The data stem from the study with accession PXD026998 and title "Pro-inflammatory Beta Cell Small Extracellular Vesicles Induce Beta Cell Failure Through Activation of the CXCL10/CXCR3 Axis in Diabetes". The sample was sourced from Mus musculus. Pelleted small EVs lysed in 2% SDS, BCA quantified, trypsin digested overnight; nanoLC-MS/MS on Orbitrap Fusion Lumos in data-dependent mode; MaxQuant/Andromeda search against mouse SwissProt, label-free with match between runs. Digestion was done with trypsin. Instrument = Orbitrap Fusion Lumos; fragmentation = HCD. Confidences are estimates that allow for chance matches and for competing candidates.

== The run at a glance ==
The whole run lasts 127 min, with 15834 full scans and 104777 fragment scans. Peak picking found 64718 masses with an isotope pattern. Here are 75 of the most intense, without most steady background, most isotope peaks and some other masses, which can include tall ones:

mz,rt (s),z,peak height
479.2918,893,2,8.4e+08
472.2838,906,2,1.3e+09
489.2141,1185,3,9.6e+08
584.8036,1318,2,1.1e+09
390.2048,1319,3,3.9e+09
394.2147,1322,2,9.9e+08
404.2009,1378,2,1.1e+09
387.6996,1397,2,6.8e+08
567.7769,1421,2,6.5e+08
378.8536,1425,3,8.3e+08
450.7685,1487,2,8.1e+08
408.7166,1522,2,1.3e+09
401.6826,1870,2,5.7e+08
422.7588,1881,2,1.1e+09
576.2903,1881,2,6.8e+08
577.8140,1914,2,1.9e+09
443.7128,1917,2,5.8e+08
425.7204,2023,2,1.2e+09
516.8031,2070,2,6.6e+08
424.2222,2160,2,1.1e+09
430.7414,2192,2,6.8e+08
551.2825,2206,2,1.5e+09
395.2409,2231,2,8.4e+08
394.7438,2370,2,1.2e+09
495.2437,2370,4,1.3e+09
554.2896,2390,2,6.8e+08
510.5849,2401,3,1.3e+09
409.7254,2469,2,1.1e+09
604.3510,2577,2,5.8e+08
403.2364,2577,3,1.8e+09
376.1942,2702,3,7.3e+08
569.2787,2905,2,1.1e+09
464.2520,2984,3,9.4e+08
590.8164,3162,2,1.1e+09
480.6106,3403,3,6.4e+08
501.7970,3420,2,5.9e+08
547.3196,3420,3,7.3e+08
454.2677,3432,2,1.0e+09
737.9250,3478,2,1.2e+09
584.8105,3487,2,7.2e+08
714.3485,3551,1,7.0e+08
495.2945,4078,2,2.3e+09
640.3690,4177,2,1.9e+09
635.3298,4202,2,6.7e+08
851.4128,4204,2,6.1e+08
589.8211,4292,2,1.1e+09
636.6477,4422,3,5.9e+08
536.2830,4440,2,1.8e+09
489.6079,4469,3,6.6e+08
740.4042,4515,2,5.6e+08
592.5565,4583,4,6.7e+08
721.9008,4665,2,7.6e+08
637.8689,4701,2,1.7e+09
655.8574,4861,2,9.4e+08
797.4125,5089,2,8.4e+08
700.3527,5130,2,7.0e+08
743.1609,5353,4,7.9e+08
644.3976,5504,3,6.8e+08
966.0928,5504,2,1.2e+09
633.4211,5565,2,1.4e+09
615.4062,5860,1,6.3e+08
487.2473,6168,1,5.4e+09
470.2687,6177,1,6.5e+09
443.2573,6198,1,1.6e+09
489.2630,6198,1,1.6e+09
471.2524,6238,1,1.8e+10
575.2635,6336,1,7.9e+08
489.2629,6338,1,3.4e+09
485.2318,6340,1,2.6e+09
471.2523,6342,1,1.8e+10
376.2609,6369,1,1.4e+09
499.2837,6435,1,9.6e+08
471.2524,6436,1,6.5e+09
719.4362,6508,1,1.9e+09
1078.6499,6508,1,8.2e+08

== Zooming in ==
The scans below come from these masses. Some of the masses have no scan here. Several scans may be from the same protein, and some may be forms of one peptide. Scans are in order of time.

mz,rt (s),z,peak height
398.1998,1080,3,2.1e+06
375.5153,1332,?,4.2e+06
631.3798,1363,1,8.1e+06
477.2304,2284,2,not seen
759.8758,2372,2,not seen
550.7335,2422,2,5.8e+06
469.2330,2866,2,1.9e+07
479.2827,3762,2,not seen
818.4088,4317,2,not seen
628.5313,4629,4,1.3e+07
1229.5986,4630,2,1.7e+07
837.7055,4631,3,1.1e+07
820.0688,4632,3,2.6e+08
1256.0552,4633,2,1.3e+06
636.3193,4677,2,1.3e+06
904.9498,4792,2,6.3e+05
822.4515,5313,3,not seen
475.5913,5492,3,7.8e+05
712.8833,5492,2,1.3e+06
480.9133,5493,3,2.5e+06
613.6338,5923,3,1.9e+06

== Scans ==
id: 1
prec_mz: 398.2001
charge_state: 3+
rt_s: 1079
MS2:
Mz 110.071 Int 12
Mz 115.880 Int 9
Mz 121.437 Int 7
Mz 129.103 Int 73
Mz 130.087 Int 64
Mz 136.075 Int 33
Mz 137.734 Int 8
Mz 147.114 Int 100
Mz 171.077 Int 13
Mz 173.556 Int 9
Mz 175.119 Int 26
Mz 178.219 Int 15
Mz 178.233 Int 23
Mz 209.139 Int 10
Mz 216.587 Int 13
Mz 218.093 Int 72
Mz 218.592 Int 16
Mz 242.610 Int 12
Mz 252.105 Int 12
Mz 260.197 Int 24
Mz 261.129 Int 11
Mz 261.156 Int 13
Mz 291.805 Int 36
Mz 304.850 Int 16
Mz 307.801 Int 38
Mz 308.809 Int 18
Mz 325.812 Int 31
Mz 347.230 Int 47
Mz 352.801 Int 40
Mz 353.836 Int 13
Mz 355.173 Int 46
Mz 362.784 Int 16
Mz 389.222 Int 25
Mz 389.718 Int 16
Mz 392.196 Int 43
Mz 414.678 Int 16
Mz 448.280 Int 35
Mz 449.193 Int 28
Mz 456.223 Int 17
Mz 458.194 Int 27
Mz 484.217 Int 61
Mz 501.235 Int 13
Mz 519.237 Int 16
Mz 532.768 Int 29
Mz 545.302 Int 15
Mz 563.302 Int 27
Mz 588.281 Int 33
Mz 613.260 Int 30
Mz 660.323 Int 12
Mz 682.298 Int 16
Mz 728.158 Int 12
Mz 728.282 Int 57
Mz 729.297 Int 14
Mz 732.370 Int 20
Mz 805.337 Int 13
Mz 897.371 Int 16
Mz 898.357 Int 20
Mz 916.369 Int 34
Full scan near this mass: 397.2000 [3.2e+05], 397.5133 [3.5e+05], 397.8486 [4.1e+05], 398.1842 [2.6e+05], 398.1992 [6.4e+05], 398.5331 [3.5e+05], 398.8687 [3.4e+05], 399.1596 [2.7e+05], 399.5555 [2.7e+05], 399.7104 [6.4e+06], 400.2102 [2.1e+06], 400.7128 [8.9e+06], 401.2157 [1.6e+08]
Ions assigned: y1 at 147.114 | y2 at 260.197 | y3 at 347.230 | y4 at 448.280 | y5 at 563.302 | y9++ at 532.768 | b4 at 501.235 | y1-H2O at 129.103 | y1-NH3 at 130.087 | y5-H2O at 545.302 | b3-NH3 at 355.173 | b4-NH3 at 484.217 | b4-NH3++ at 242.610 | b5-NH3 at 613.260 | b6-NH3 at 728.282 | b7-H2O++ at 414.678 | b8-NH3 at 916.369 | b8-H2O++ at 458.194 | p-H2O+++ at 392.196
Proposed sequence: QSREEDTSLK (very strong, 99%)

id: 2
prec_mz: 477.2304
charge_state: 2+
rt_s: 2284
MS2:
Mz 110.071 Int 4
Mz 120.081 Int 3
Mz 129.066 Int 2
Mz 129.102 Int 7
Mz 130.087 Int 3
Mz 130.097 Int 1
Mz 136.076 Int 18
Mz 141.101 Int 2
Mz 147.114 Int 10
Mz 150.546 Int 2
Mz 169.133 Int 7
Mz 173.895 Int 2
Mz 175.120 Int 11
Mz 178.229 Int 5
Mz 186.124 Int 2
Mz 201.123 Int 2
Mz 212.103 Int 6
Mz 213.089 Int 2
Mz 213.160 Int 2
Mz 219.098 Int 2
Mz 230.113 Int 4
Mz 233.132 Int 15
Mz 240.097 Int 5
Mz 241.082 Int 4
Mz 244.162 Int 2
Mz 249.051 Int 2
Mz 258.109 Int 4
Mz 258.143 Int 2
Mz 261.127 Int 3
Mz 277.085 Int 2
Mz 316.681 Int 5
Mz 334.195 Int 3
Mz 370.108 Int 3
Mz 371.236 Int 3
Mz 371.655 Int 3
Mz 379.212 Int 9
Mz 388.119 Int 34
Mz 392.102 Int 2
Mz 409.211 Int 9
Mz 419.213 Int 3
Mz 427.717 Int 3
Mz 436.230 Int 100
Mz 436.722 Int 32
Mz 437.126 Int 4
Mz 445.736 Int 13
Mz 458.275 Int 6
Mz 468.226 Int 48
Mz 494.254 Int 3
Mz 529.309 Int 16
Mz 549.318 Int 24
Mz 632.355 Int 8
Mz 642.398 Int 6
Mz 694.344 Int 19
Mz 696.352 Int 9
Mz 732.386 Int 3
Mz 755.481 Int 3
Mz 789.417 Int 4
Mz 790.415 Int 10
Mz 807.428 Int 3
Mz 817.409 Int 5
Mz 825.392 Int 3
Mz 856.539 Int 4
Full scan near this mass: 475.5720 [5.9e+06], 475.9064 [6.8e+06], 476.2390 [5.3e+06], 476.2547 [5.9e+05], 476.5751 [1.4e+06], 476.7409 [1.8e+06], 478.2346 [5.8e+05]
Ions assigned: y1 at 175.120 | y3 at 379.212 | y4 at 436.230 | y5 at 549.318 | y6 at 696.352 | y7 at 825.392 | b2 at 258.109 | y6-CH4SO at 632.355 | b2-H2O at 240.097 | b2-NH3 at 241.082 | b3-NH3 at 388.119 | a2 at 230.113 | p-H2O++ at 468.226 | M[Oxidation]I-CO internal at 233.132 | M[Oxidation]I internal at 261.127 | EM[Oxidation] internal at 277.085 | imm(F) at 120.081
Proposed sequence: QEM[Oxidation]IGGFR (very strong, 99%)

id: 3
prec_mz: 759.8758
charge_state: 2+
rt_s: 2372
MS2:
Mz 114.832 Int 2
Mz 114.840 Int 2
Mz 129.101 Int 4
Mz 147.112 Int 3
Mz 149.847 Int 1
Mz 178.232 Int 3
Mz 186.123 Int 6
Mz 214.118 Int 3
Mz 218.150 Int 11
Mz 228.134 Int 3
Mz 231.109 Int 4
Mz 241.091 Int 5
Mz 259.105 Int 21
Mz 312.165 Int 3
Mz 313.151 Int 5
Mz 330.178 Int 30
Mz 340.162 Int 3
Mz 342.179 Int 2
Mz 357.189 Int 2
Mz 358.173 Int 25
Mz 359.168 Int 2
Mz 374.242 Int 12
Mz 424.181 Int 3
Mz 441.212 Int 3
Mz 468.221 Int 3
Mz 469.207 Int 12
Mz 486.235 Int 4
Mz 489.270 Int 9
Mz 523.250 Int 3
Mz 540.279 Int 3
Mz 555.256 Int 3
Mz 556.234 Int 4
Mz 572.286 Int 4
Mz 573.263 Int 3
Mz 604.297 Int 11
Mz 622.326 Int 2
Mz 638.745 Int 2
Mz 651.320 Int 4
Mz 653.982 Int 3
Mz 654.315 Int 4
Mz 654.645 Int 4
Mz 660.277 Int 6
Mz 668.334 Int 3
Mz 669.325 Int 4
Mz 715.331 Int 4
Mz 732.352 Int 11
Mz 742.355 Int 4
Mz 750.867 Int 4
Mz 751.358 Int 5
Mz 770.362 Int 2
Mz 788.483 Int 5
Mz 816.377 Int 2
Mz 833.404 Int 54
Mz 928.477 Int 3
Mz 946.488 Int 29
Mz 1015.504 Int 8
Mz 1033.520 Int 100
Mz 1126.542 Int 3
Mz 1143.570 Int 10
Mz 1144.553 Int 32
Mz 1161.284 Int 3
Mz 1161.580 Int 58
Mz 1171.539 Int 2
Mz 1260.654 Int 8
Ions assigned: y1 at 147.112 | y2 at 218.150 | y4 at 374.242 | y5 at 489.270 | y6 at 604.297 | y7 at 732.352 | y8 at 833.404 | y9 at 946.488 | y10 at 1033.520 | y11 at 1161.580 | y12 at 1260.654 | b3 at 259.105 | b4 at 358.173 | b5 at 486.235 | b6 at 573.263 | y1-H2O at 129.101 | y7-NH3 at 715.331 | y8-NH3 at 816.377 | y9-H2O at 928.477 | y10-H2O at 1015.504 | y11-H2O at 1143.570 | y11-NH3 at 1144.553 | y11-H2O++ at 572.286 | b3-H2O at 241.091 | b4-H2O at 340.162 | b5-H2O at 468.221 | b5-NH3 at 469.207 | b6-H2O at 555.256 | b6-NH3 at 556.234 | b7-H2O at 668.334 | b7-NH3 at 669.325 | a3 at 231.109 | a4 at 330.178 | p-H2O++ at 750.867 | p-NH3++ at 751.358 | NV-CO internal at 186.123 | NV internal at 214.118 | VQ internal at 228.134 | NVQ internal at 342.179
Proposed sequence: GSNVQSLTQDDGVAK (very strong, 99%)

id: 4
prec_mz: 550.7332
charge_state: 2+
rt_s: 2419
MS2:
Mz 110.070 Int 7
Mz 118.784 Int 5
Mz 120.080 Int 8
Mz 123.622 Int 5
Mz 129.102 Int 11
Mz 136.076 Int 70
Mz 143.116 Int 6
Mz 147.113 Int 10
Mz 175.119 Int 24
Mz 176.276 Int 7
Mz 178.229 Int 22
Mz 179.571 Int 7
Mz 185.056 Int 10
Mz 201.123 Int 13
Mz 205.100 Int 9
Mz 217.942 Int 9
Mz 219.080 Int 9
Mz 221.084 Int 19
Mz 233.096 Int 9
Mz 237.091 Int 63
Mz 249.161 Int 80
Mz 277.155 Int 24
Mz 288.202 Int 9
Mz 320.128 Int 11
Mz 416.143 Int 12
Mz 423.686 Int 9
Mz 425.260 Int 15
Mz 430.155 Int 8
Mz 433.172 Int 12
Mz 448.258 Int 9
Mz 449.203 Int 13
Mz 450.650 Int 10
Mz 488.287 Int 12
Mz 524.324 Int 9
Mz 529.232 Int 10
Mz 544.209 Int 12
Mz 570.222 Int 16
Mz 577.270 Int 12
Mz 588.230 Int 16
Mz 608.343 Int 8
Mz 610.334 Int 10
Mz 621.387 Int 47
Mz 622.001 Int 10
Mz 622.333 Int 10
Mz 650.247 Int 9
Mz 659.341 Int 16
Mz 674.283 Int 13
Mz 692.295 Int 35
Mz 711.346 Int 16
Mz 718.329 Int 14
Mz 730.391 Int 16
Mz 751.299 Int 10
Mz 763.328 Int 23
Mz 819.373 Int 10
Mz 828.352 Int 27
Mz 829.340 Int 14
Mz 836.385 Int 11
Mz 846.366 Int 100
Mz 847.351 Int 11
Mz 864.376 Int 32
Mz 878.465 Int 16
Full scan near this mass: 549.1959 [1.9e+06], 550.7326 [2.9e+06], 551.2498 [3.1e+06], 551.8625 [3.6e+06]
Ions assigned: y2 at 237.091 | b2 at 277.155 | b4 at 449.203 | b5 at 577.270 | b6 at 692.295 | b7 at 763.328 | b8 at 864.376 | y2-H2O at 219.080 | y3-H2O at 320.128 | b6-H2O at 674.283 | b8-H2O at 846.366 | b8-NH3 at 847.351 | a2 at 249.161 | a8 at 836.385 | TM-CO internal at 205.100 | TM internal at 233.096 | GDQD internal at 416.143 | DQDA internal at 430.155 | imm(Y) at 136.076
Proposed sequence: YLGDQDATMS (very strong, 99%)

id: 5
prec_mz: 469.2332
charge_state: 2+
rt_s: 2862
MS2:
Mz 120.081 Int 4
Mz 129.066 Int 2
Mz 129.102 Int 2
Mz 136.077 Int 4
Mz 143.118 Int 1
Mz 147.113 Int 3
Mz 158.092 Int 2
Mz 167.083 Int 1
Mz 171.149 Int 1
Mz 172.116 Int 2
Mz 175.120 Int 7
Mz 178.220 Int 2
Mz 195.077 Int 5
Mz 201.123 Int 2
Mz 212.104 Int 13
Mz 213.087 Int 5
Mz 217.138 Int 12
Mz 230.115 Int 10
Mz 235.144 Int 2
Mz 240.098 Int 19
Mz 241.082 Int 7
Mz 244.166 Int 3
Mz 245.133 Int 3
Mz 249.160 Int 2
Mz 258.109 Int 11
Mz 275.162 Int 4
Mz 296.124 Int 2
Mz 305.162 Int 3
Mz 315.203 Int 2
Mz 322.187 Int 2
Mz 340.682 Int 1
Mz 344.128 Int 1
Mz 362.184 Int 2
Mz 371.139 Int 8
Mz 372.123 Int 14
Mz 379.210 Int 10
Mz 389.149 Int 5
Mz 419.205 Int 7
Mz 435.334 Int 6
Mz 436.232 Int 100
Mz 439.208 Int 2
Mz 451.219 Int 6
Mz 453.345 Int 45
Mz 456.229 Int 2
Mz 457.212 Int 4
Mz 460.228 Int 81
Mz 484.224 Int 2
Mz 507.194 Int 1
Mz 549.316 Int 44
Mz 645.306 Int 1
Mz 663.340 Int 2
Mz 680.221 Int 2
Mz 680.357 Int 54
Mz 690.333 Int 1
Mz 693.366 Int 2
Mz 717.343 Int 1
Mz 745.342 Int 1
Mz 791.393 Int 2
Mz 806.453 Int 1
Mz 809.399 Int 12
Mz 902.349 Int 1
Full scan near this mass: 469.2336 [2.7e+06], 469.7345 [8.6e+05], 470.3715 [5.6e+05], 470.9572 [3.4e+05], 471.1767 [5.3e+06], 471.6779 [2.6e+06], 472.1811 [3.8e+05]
Compared with scan 2, the neutral mass is about 15.99 Da lighter. The peaks in common include that scan's b2, y1, y3, y4 and y5. Shifted by that mass: that scan's y6 to 680.357, y7 to 809.399.
Ions assigned: y1 at 175.120 | y2 at 322.187 | y3 at 379.210 | y4 at 436.232 | y5 at 549.316 | y5++ at 275.162 | y6 at 680.357 | y6++ at 340.682 | y7 at 809.399 | b2 at 258.109 | b3 at 389.149 | y1-NH3 at 158.092 | y2-NH3 at 305.162 | y3-NH3 at 362.184 | y4-NH3 at 419.205 | y7-H2O at 791.393 | b2-H2O at 240.098 | b2-NH3 at 241.082 | b3-H2O at 371.139 | b3-NH3 at 372.123 | b4-H2O at 484.224 | b7-H2O at 745.342 | a2 at 230.115 | p-H2O++ at 460.228 | MI-CO internal at 217.138 | MI internal at 245.133 | imm(F) at 120.081
Proposed sequence: QEMIGGFR (very strong, 99%)

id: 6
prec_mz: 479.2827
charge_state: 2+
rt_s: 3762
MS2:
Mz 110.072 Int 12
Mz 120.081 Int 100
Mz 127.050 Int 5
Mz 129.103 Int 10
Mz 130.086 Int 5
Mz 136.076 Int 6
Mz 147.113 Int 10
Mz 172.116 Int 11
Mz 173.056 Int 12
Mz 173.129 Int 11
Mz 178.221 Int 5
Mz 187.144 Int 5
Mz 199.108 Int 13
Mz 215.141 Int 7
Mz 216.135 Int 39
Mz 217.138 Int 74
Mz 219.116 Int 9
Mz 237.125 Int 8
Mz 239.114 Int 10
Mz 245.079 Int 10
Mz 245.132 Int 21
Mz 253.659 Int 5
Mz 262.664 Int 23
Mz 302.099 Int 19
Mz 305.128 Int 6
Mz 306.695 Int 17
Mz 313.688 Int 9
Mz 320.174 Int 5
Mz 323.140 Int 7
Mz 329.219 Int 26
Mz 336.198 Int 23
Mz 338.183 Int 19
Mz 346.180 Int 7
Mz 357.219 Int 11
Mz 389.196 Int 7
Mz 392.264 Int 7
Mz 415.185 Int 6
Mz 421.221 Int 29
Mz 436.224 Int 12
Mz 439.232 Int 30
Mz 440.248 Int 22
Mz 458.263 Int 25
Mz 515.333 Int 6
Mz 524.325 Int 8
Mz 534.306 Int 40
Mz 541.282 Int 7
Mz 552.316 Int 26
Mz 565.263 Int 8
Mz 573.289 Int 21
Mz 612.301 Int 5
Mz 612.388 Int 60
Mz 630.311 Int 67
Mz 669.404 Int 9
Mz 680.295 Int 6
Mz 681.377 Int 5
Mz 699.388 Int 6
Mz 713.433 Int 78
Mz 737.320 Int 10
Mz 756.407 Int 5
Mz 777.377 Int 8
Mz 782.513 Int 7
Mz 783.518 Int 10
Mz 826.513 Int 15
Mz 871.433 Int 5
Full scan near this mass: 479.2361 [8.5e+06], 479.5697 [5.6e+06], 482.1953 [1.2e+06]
Ions assigned: y4 at 515.333 | y5 at 612.388 | y5++ at 306.695 | y6 at 713.433 | y6++ at 357.219 | y7 at 826.513 | b2 at 245.132 | b3 at 346.180 | a2 at 217.138
Proposed sequence: MITPNILR (strong, 90%)

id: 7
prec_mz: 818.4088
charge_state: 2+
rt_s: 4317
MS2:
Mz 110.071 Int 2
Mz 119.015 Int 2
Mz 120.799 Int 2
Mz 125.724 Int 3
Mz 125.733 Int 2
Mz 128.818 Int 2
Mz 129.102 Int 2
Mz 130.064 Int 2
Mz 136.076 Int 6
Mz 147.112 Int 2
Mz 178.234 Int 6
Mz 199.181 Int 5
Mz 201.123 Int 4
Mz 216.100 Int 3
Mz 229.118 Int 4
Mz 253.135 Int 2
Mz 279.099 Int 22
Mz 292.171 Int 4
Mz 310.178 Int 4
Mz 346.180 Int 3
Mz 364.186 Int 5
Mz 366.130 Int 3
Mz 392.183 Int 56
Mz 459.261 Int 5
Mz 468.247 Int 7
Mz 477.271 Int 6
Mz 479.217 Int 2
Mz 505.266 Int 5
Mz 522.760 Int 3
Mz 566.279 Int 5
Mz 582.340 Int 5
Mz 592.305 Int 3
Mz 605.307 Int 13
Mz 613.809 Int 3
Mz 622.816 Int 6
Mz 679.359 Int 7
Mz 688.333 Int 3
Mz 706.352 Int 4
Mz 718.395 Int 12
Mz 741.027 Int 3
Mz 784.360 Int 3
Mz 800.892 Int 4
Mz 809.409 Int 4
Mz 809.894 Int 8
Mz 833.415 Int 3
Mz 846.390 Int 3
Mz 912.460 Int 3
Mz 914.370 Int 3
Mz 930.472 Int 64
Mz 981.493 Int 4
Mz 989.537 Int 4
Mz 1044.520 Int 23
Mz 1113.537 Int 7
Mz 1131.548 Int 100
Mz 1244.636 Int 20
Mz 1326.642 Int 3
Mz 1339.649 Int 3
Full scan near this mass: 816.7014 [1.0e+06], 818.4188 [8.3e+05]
Ions assigned: y1 at 147.112 | y2 at 310.178 | y4 at 468.247 | y5 at 605.307 | y6 at 718.395 | y7 at 833.415 | y8 at 930.472 | y9 at 1044.520 | y9++ at 522.760 | y10 at 1131.548 | y10++ at 566.279 | y11 at 1244.636 | y11++ at 622.816 | y12++ at 679.359 | b2 at 279.099 | b3 at 392.183 | b4 at 505.266 | b5 at 592.305 | b6 at 706.352 | b12 at 1326.642 | y1-H2O at 129.102 | y8-H2O at 912.460 | y10-H2O at 1113.537 | y11-H2O++ at 613.809 | b6-H2O at 688.333 | a3 at 364.186 | a4 at 477.271 | p-H2O++ at 809.409 | p-NH3++ at 809.894 | IS internal at 201.123 | DL internal at 229.118 | imm(H) at 110.071 | imm(Y) at 136.076
Proposed sequence: YDLISNPDIHGTYK (very strong, 99%)

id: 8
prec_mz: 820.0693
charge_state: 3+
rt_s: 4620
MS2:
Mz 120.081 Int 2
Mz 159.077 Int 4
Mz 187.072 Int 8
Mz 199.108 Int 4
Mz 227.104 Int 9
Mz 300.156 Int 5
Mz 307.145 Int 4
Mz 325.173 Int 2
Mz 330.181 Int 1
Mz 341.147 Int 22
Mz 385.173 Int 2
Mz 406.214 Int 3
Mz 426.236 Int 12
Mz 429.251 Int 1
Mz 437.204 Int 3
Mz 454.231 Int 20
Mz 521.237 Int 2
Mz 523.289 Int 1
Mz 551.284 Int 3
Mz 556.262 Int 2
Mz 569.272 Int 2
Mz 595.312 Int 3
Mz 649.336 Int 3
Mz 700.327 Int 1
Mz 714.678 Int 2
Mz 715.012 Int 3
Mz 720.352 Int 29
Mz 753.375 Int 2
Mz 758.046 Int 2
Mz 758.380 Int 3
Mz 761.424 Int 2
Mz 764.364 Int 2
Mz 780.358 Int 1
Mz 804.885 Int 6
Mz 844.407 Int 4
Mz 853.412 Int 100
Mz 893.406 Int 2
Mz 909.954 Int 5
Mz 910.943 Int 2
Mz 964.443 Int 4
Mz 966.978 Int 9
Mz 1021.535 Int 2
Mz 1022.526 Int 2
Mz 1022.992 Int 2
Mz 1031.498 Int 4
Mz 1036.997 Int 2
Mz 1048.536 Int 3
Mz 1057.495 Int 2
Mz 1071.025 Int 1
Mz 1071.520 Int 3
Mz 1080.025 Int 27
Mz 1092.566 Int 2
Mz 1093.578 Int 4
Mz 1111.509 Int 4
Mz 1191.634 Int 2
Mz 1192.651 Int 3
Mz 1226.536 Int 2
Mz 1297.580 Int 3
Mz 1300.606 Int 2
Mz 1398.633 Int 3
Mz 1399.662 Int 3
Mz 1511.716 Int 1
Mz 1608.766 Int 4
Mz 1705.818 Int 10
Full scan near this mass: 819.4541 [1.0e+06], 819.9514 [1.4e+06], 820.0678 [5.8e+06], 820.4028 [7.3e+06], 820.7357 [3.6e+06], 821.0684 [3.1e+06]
Ions assigned: y2 at 307.145 | y3 at 406.214 | y4 at 521.237 | y5 at 649.336 | y5++ at 325.173 | y6 at 764.364 | y7 at 893.406 | y8 at 964.443 | y9 at 1111.509 | y9++ at 556.262 | y10 at 1226.536 | y11 at 1297.580 | y12 at 1398.633 | y13 at 1511.716 | y14 at 1608.766 | y14++ at 804.885 | y15 at 1705.818 | y15++ at 853.412 | y16++ at 909.954 | y17++ at 966.978 | y18++ at 1031.498 | y19++ at 1080.025 | y19+++ at 720.352 | y20+++ at 758.046 | b2 at 187.072 | b3 at 300.156 | b7 at 753.375 | y15-H2O++ at 844.407 | y18-NH3++ at 1022.992 | y19-H2O++ at 1071.025 | y19-NH3++ at 1071.520 | a2 at 159.077 | PE-CO internal at 199.108 | PE internal at 227.104 | PEN internal at 341.147 | IPEN internal at 454.231 | PENLP internal at 551.284 | PPLTAD internal at 595.312 | imm(F) at 120.081 | y20+++ iso1 at 758.380
Proposed sequence: DAIPENLPPLTADFAEDKDVC[Carbamidomethyl]K (very strong, 99%)

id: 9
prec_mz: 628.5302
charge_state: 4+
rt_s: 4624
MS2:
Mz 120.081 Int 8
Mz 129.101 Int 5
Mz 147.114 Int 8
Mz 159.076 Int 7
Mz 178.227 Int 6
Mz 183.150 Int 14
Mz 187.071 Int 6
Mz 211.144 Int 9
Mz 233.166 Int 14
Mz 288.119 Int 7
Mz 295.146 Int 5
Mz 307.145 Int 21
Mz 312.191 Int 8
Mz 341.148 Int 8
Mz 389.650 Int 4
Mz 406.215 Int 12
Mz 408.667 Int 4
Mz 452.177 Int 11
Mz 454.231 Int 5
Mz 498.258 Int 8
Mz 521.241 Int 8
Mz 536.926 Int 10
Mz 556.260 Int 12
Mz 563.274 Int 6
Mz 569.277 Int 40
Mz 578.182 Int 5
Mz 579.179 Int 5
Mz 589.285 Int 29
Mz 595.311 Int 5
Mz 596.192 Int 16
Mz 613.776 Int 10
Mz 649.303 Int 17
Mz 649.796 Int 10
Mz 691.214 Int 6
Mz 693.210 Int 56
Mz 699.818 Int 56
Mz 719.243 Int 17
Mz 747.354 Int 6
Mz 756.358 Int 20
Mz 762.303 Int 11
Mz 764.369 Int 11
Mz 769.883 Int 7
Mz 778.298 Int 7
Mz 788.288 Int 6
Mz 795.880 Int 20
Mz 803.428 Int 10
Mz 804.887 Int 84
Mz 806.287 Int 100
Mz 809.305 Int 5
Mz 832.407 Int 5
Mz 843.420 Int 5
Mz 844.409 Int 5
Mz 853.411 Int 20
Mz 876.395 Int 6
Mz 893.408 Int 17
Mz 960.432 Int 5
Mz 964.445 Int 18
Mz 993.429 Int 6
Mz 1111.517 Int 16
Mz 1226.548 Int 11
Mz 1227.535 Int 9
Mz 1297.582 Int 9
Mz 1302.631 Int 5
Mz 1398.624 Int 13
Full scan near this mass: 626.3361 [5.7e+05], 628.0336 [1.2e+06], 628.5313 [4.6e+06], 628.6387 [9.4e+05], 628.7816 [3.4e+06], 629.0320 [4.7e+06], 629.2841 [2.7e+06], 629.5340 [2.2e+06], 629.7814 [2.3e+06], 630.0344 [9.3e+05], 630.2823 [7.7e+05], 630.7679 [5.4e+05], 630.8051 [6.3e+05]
Compared with scan 8, this peptide measures about 52.91 Da heavier. Recurring here: that scan's y8, y9, y9++, y10, y11, y12, y14++ and y15++. Shifted by that mass: that scan's b7 to 806.287.
Ions assigned: y1 at 147.114 | y2 at 307.145 | y3 at 406.215 | y4 at 521.241 | y6 at 764.369 | y7 at 893.408 | y8 at 964.445 | y9 at 1111.517 | y9++ at 556.260 | y10 at 1226.548 | y10++ at 613.776 | y11 at 1297.582 | y11++ at 649.303 | y12 at 1398.624 | y12++ at 699.818 | y13++ at 756.358 | y14++ at 804.887 | y14+++ at 536.926 | y15++ at 853.411 | y15+++ at 569.277 | b2 at 187.071 | b6 at 693.210 | b7 at 806.287 | y1-H2O at 129.101 | y13-H2O++ at 747.354 | y14-H2O++ at 795.880 | y15-H2O++ at 844.409 | b7-H2O at 788.288 | a2 at 159.076 | a7 at 778.298 | IP-CO internal at 183.150 | IP internal at 211.144 | TAD internal at 288.119 | PLT internal at 312.191 | PLTAD internal at 498.258 | PPLTAD internal at 595.311 | imm(F) at 120.081
Proposed sequence: DAIPENLPPLTADFAEDKDVC[Carbamidomethyl]K, carrying an iron(III) ion in place of three protons (+52.911 Da) at an undetermined site (strong, 90%)

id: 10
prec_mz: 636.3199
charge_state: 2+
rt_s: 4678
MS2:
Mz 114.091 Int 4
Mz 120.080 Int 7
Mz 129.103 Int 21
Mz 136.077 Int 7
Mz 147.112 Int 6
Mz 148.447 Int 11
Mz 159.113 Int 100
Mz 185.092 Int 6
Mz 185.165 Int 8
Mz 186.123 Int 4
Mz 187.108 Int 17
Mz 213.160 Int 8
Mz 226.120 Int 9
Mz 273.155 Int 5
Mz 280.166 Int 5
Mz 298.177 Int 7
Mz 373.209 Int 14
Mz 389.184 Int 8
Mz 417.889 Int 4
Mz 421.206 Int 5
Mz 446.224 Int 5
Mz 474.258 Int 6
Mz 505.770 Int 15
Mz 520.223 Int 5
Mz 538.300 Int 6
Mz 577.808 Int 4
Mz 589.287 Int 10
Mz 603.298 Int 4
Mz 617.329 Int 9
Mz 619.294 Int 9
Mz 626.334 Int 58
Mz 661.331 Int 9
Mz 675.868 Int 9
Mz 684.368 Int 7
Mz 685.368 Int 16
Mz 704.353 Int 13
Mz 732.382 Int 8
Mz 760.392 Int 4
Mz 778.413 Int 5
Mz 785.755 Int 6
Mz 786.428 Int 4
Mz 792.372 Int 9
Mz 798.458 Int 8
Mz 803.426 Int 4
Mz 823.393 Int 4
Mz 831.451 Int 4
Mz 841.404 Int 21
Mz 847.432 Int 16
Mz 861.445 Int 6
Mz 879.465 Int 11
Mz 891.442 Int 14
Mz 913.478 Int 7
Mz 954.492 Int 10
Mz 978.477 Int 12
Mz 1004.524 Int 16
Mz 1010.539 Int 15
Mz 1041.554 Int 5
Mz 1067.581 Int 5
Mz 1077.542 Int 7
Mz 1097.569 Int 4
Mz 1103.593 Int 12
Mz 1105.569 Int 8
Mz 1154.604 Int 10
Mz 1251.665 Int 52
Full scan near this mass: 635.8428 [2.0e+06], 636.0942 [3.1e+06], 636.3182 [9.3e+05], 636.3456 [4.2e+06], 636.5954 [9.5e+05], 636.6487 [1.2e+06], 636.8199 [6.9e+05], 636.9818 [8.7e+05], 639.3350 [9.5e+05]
Ions assigned: y4 at 538.300 | y5 at 685.368 | y6 at 798.458 | y7 at 913.478 | y8 at 1010.539 | y8++ at 505.770 | y9 at 1097.569 | imm(F) at 120.080 | imm(Y) at 136.077
Proposed sequence: SSSPDLFSYIR (strong, 90%)

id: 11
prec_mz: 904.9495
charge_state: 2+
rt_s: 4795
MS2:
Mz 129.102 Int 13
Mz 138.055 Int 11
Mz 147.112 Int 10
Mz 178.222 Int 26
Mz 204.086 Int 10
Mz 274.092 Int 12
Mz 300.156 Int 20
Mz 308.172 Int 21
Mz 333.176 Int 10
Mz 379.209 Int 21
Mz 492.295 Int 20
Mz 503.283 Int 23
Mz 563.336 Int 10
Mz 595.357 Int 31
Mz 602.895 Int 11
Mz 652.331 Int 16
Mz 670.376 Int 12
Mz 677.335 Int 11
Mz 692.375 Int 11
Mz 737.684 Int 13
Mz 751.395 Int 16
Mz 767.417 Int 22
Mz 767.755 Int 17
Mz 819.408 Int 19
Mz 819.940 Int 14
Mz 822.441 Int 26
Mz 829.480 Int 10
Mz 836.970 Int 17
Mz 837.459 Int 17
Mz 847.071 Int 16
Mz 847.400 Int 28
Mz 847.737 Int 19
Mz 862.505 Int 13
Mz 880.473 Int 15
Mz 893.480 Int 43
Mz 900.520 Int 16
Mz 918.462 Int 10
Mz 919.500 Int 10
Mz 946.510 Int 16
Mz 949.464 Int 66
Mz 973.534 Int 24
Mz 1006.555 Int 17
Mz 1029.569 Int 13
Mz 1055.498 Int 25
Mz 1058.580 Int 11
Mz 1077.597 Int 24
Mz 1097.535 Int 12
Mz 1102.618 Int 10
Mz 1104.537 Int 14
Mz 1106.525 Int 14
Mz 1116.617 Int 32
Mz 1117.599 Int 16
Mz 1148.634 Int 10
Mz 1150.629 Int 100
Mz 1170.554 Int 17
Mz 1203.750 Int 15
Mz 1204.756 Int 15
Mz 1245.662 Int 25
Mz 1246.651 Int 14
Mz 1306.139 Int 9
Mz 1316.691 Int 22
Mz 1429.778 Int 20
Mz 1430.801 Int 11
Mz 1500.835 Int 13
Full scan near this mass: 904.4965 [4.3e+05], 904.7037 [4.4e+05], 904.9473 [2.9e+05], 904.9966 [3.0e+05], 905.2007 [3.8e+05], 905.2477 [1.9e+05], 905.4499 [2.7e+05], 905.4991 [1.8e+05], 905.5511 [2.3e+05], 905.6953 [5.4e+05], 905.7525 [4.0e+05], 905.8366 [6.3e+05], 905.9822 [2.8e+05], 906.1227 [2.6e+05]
Ions assigned: no ion series assigned
Proposed sequence: no peptide assigned
Several fragments fit a peptide of similar m/z: VAHALAEGLGVIAC[Carbamidomethyl]IGEK/2 at m/z 904.50, with y1 at 147.112 | b3 at 308.172 | y3 at 333.176 | b4 at 379.209 | b5 at 492.295 | b7 at 692.375 | b10 at 919.500 | y13 at 1316.691 | y14 at 1429.778

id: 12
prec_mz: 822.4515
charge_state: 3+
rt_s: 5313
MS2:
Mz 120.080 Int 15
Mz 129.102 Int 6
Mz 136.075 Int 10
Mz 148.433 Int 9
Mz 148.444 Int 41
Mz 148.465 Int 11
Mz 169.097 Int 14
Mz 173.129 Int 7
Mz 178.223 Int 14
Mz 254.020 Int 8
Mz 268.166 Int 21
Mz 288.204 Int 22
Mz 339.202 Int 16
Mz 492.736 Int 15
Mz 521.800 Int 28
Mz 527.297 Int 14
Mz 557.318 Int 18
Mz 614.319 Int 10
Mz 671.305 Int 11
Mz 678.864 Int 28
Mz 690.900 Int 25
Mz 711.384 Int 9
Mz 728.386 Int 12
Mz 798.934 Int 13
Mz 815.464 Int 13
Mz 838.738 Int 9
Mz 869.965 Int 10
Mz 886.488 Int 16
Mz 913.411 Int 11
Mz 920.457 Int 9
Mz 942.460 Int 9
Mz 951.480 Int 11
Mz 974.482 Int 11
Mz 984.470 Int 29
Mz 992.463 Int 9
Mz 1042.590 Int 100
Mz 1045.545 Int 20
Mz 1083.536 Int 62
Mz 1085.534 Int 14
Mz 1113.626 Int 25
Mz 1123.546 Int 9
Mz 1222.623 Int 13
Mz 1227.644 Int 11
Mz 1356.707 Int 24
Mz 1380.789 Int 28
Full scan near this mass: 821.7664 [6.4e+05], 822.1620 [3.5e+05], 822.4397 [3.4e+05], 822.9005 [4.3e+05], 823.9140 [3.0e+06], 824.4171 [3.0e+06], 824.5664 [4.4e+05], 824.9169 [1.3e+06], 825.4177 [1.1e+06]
Ions assigned: no ion series assigned
Proposed sequence: none found

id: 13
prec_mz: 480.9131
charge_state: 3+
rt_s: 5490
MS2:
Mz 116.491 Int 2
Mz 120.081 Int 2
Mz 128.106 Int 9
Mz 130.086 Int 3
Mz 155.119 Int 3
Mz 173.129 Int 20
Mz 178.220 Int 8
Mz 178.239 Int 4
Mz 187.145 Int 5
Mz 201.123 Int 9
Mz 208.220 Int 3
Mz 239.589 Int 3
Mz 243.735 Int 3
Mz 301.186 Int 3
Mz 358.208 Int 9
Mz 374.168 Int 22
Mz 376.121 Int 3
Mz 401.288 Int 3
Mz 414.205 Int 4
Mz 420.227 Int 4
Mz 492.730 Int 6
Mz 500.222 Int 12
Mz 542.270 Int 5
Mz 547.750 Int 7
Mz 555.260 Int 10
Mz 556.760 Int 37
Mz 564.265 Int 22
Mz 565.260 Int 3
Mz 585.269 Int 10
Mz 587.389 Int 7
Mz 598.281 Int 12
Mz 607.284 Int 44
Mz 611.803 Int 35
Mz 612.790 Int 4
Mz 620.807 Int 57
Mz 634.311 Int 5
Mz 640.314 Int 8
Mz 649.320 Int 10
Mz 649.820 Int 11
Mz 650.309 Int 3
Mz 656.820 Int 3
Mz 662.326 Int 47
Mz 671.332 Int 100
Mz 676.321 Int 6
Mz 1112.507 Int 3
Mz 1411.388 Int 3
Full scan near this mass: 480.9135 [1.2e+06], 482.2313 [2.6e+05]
Ions assigned: no ion series assigned
Proposed sequence: not identified

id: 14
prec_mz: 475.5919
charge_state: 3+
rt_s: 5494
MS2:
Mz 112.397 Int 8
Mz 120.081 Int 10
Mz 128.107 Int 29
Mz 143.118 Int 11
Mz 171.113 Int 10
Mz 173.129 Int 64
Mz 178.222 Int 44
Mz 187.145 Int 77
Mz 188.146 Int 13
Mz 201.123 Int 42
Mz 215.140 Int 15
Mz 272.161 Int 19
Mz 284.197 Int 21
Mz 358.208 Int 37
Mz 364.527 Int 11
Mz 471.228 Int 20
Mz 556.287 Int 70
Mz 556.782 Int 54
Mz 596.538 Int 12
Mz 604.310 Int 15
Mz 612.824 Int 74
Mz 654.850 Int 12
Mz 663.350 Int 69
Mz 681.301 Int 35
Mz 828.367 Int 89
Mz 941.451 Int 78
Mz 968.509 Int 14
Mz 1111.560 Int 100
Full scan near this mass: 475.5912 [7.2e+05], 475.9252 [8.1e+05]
Ions assigned: y4 at 358.208 | y6 at 681.301 | y7 at 828.367 | y8 at 941.451 | y8++ at 471.228 | y10 at 1111.560 | y10++ at 556.287 | y11++ at 612.824 | y12++ at 663.350 | b2 at 201.123 | y11-NH3++ at 604.310 | a2 at 173.129 | IG-CO internal at 143.118 | IG internal at 171.113 | TI-CO internal at 187.145 | TI internal at 215.140 | TIG internal at 272.161 | IGL internal at 284.197 | imm(F) at 120.081 | TI-CO internal iso1 at 188.146
Proposed sequence: VTIGLLFWDGPGK with a sodium ion in place of a proton (+21.982 Da) (unlocalised) (strong, 90%)

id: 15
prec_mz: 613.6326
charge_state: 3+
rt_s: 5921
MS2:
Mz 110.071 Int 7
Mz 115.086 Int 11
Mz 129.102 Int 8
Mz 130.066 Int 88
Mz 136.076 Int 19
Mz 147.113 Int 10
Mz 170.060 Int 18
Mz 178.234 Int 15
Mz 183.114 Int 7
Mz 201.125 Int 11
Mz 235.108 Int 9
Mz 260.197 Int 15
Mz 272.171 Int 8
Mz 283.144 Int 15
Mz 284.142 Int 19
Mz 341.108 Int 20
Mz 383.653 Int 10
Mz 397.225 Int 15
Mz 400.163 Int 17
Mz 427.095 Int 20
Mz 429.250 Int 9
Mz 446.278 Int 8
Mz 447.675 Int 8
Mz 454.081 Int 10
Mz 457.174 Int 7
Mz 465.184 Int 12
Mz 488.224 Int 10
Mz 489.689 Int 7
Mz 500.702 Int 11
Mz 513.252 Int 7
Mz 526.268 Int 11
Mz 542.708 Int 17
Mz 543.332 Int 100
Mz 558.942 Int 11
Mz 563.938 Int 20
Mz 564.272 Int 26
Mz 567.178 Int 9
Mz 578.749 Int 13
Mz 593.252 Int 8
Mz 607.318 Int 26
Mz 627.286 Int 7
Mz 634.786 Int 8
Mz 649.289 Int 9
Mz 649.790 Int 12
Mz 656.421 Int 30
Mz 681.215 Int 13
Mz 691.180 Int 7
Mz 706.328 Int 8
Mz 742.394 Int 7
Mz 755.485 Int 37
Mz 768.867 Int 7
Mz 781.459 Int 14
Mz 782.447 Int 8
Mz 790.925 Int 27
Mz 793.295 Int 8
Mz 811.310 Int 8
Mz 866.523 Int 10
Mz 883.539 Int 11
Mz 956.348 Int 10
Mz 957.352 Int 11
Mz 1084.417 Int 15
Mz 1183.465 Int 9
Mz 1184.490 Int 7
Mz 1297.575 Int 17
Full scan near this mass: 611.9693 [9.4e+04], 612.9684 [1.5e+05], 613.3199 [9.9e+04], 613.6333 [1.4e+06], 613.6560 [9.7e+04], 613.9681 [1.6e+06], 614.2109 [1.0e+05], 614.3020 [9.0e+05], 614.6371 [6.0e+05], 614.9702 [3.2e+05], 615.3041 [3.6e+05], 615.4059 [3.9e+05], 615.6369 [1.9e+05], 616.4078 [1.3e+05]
Ions assigned: no ion series assigned
Proposed sequence: unknown

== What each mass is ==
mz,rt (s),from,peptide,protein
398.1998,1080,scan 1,QSREEDTSLK,Slc3a2
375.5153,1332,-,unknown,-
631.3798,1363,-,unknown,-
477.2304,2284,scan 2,QEM[Oxidation]IGGFR,-
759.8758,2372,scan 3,GSNVQSLTQDDGVAK,-
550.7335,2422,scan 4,YLGDQDATMS,-
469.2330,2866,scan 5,QEMIGGFR,-
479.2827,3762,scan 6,MITPNILR,-
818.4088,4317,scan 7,YDLISNPDIHGTYK,-
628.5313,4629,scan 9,DAIPENLPPLTADFAEDKDVC[Carbamidomethyl]K with an iron(III) ion in place of three protons (+52.911 Da); the site is not settled,-
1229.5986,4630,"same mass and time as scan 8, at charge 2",DAIPENLPPLTADFAEDKDVC[Carbamidomethyl]K,-
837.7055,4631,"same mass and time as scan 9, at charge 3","DAIPENLPPLTADFAEDKDVC[Carbamidomethyl]K plus an iron(III) ion in place of three protons (+52.911 Da), site not determined",-
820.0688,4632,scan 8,DAIPENLPPLTADFAEDKDVC[Carbamidomethyl]K,-
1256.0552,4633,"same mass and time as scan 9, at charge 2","DAIPENLPPLTADFAEDKDVC[Carbamidomethyl]K plus an iron(III) ion in place of three protons (+52.911 Da), site not determined",-
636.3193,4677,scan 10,SSSPDLFSYIR,Slc3a2
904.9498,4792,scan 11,unknown,-
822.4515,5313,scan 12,unknown,-
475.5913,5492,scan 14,VTIGLLFWDGPGK + a sodium ion in place of a proton (+21.982 Da) (site open),-
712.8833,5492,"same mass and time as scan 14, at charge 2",VTIGLLFWDGPGK + a sodium ion in place of a proton (+21.982 Da) (site open),-
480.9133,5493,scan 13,unknown,-
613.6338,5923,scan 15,unknown,-

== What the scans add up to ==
- Scans 1 and 10: 2 peptides of Amino acid transporter heavy chain SLC3A2 (Slc3a2, P10852). These scans cover residues 438-448 and 497-506 of its 526 residues.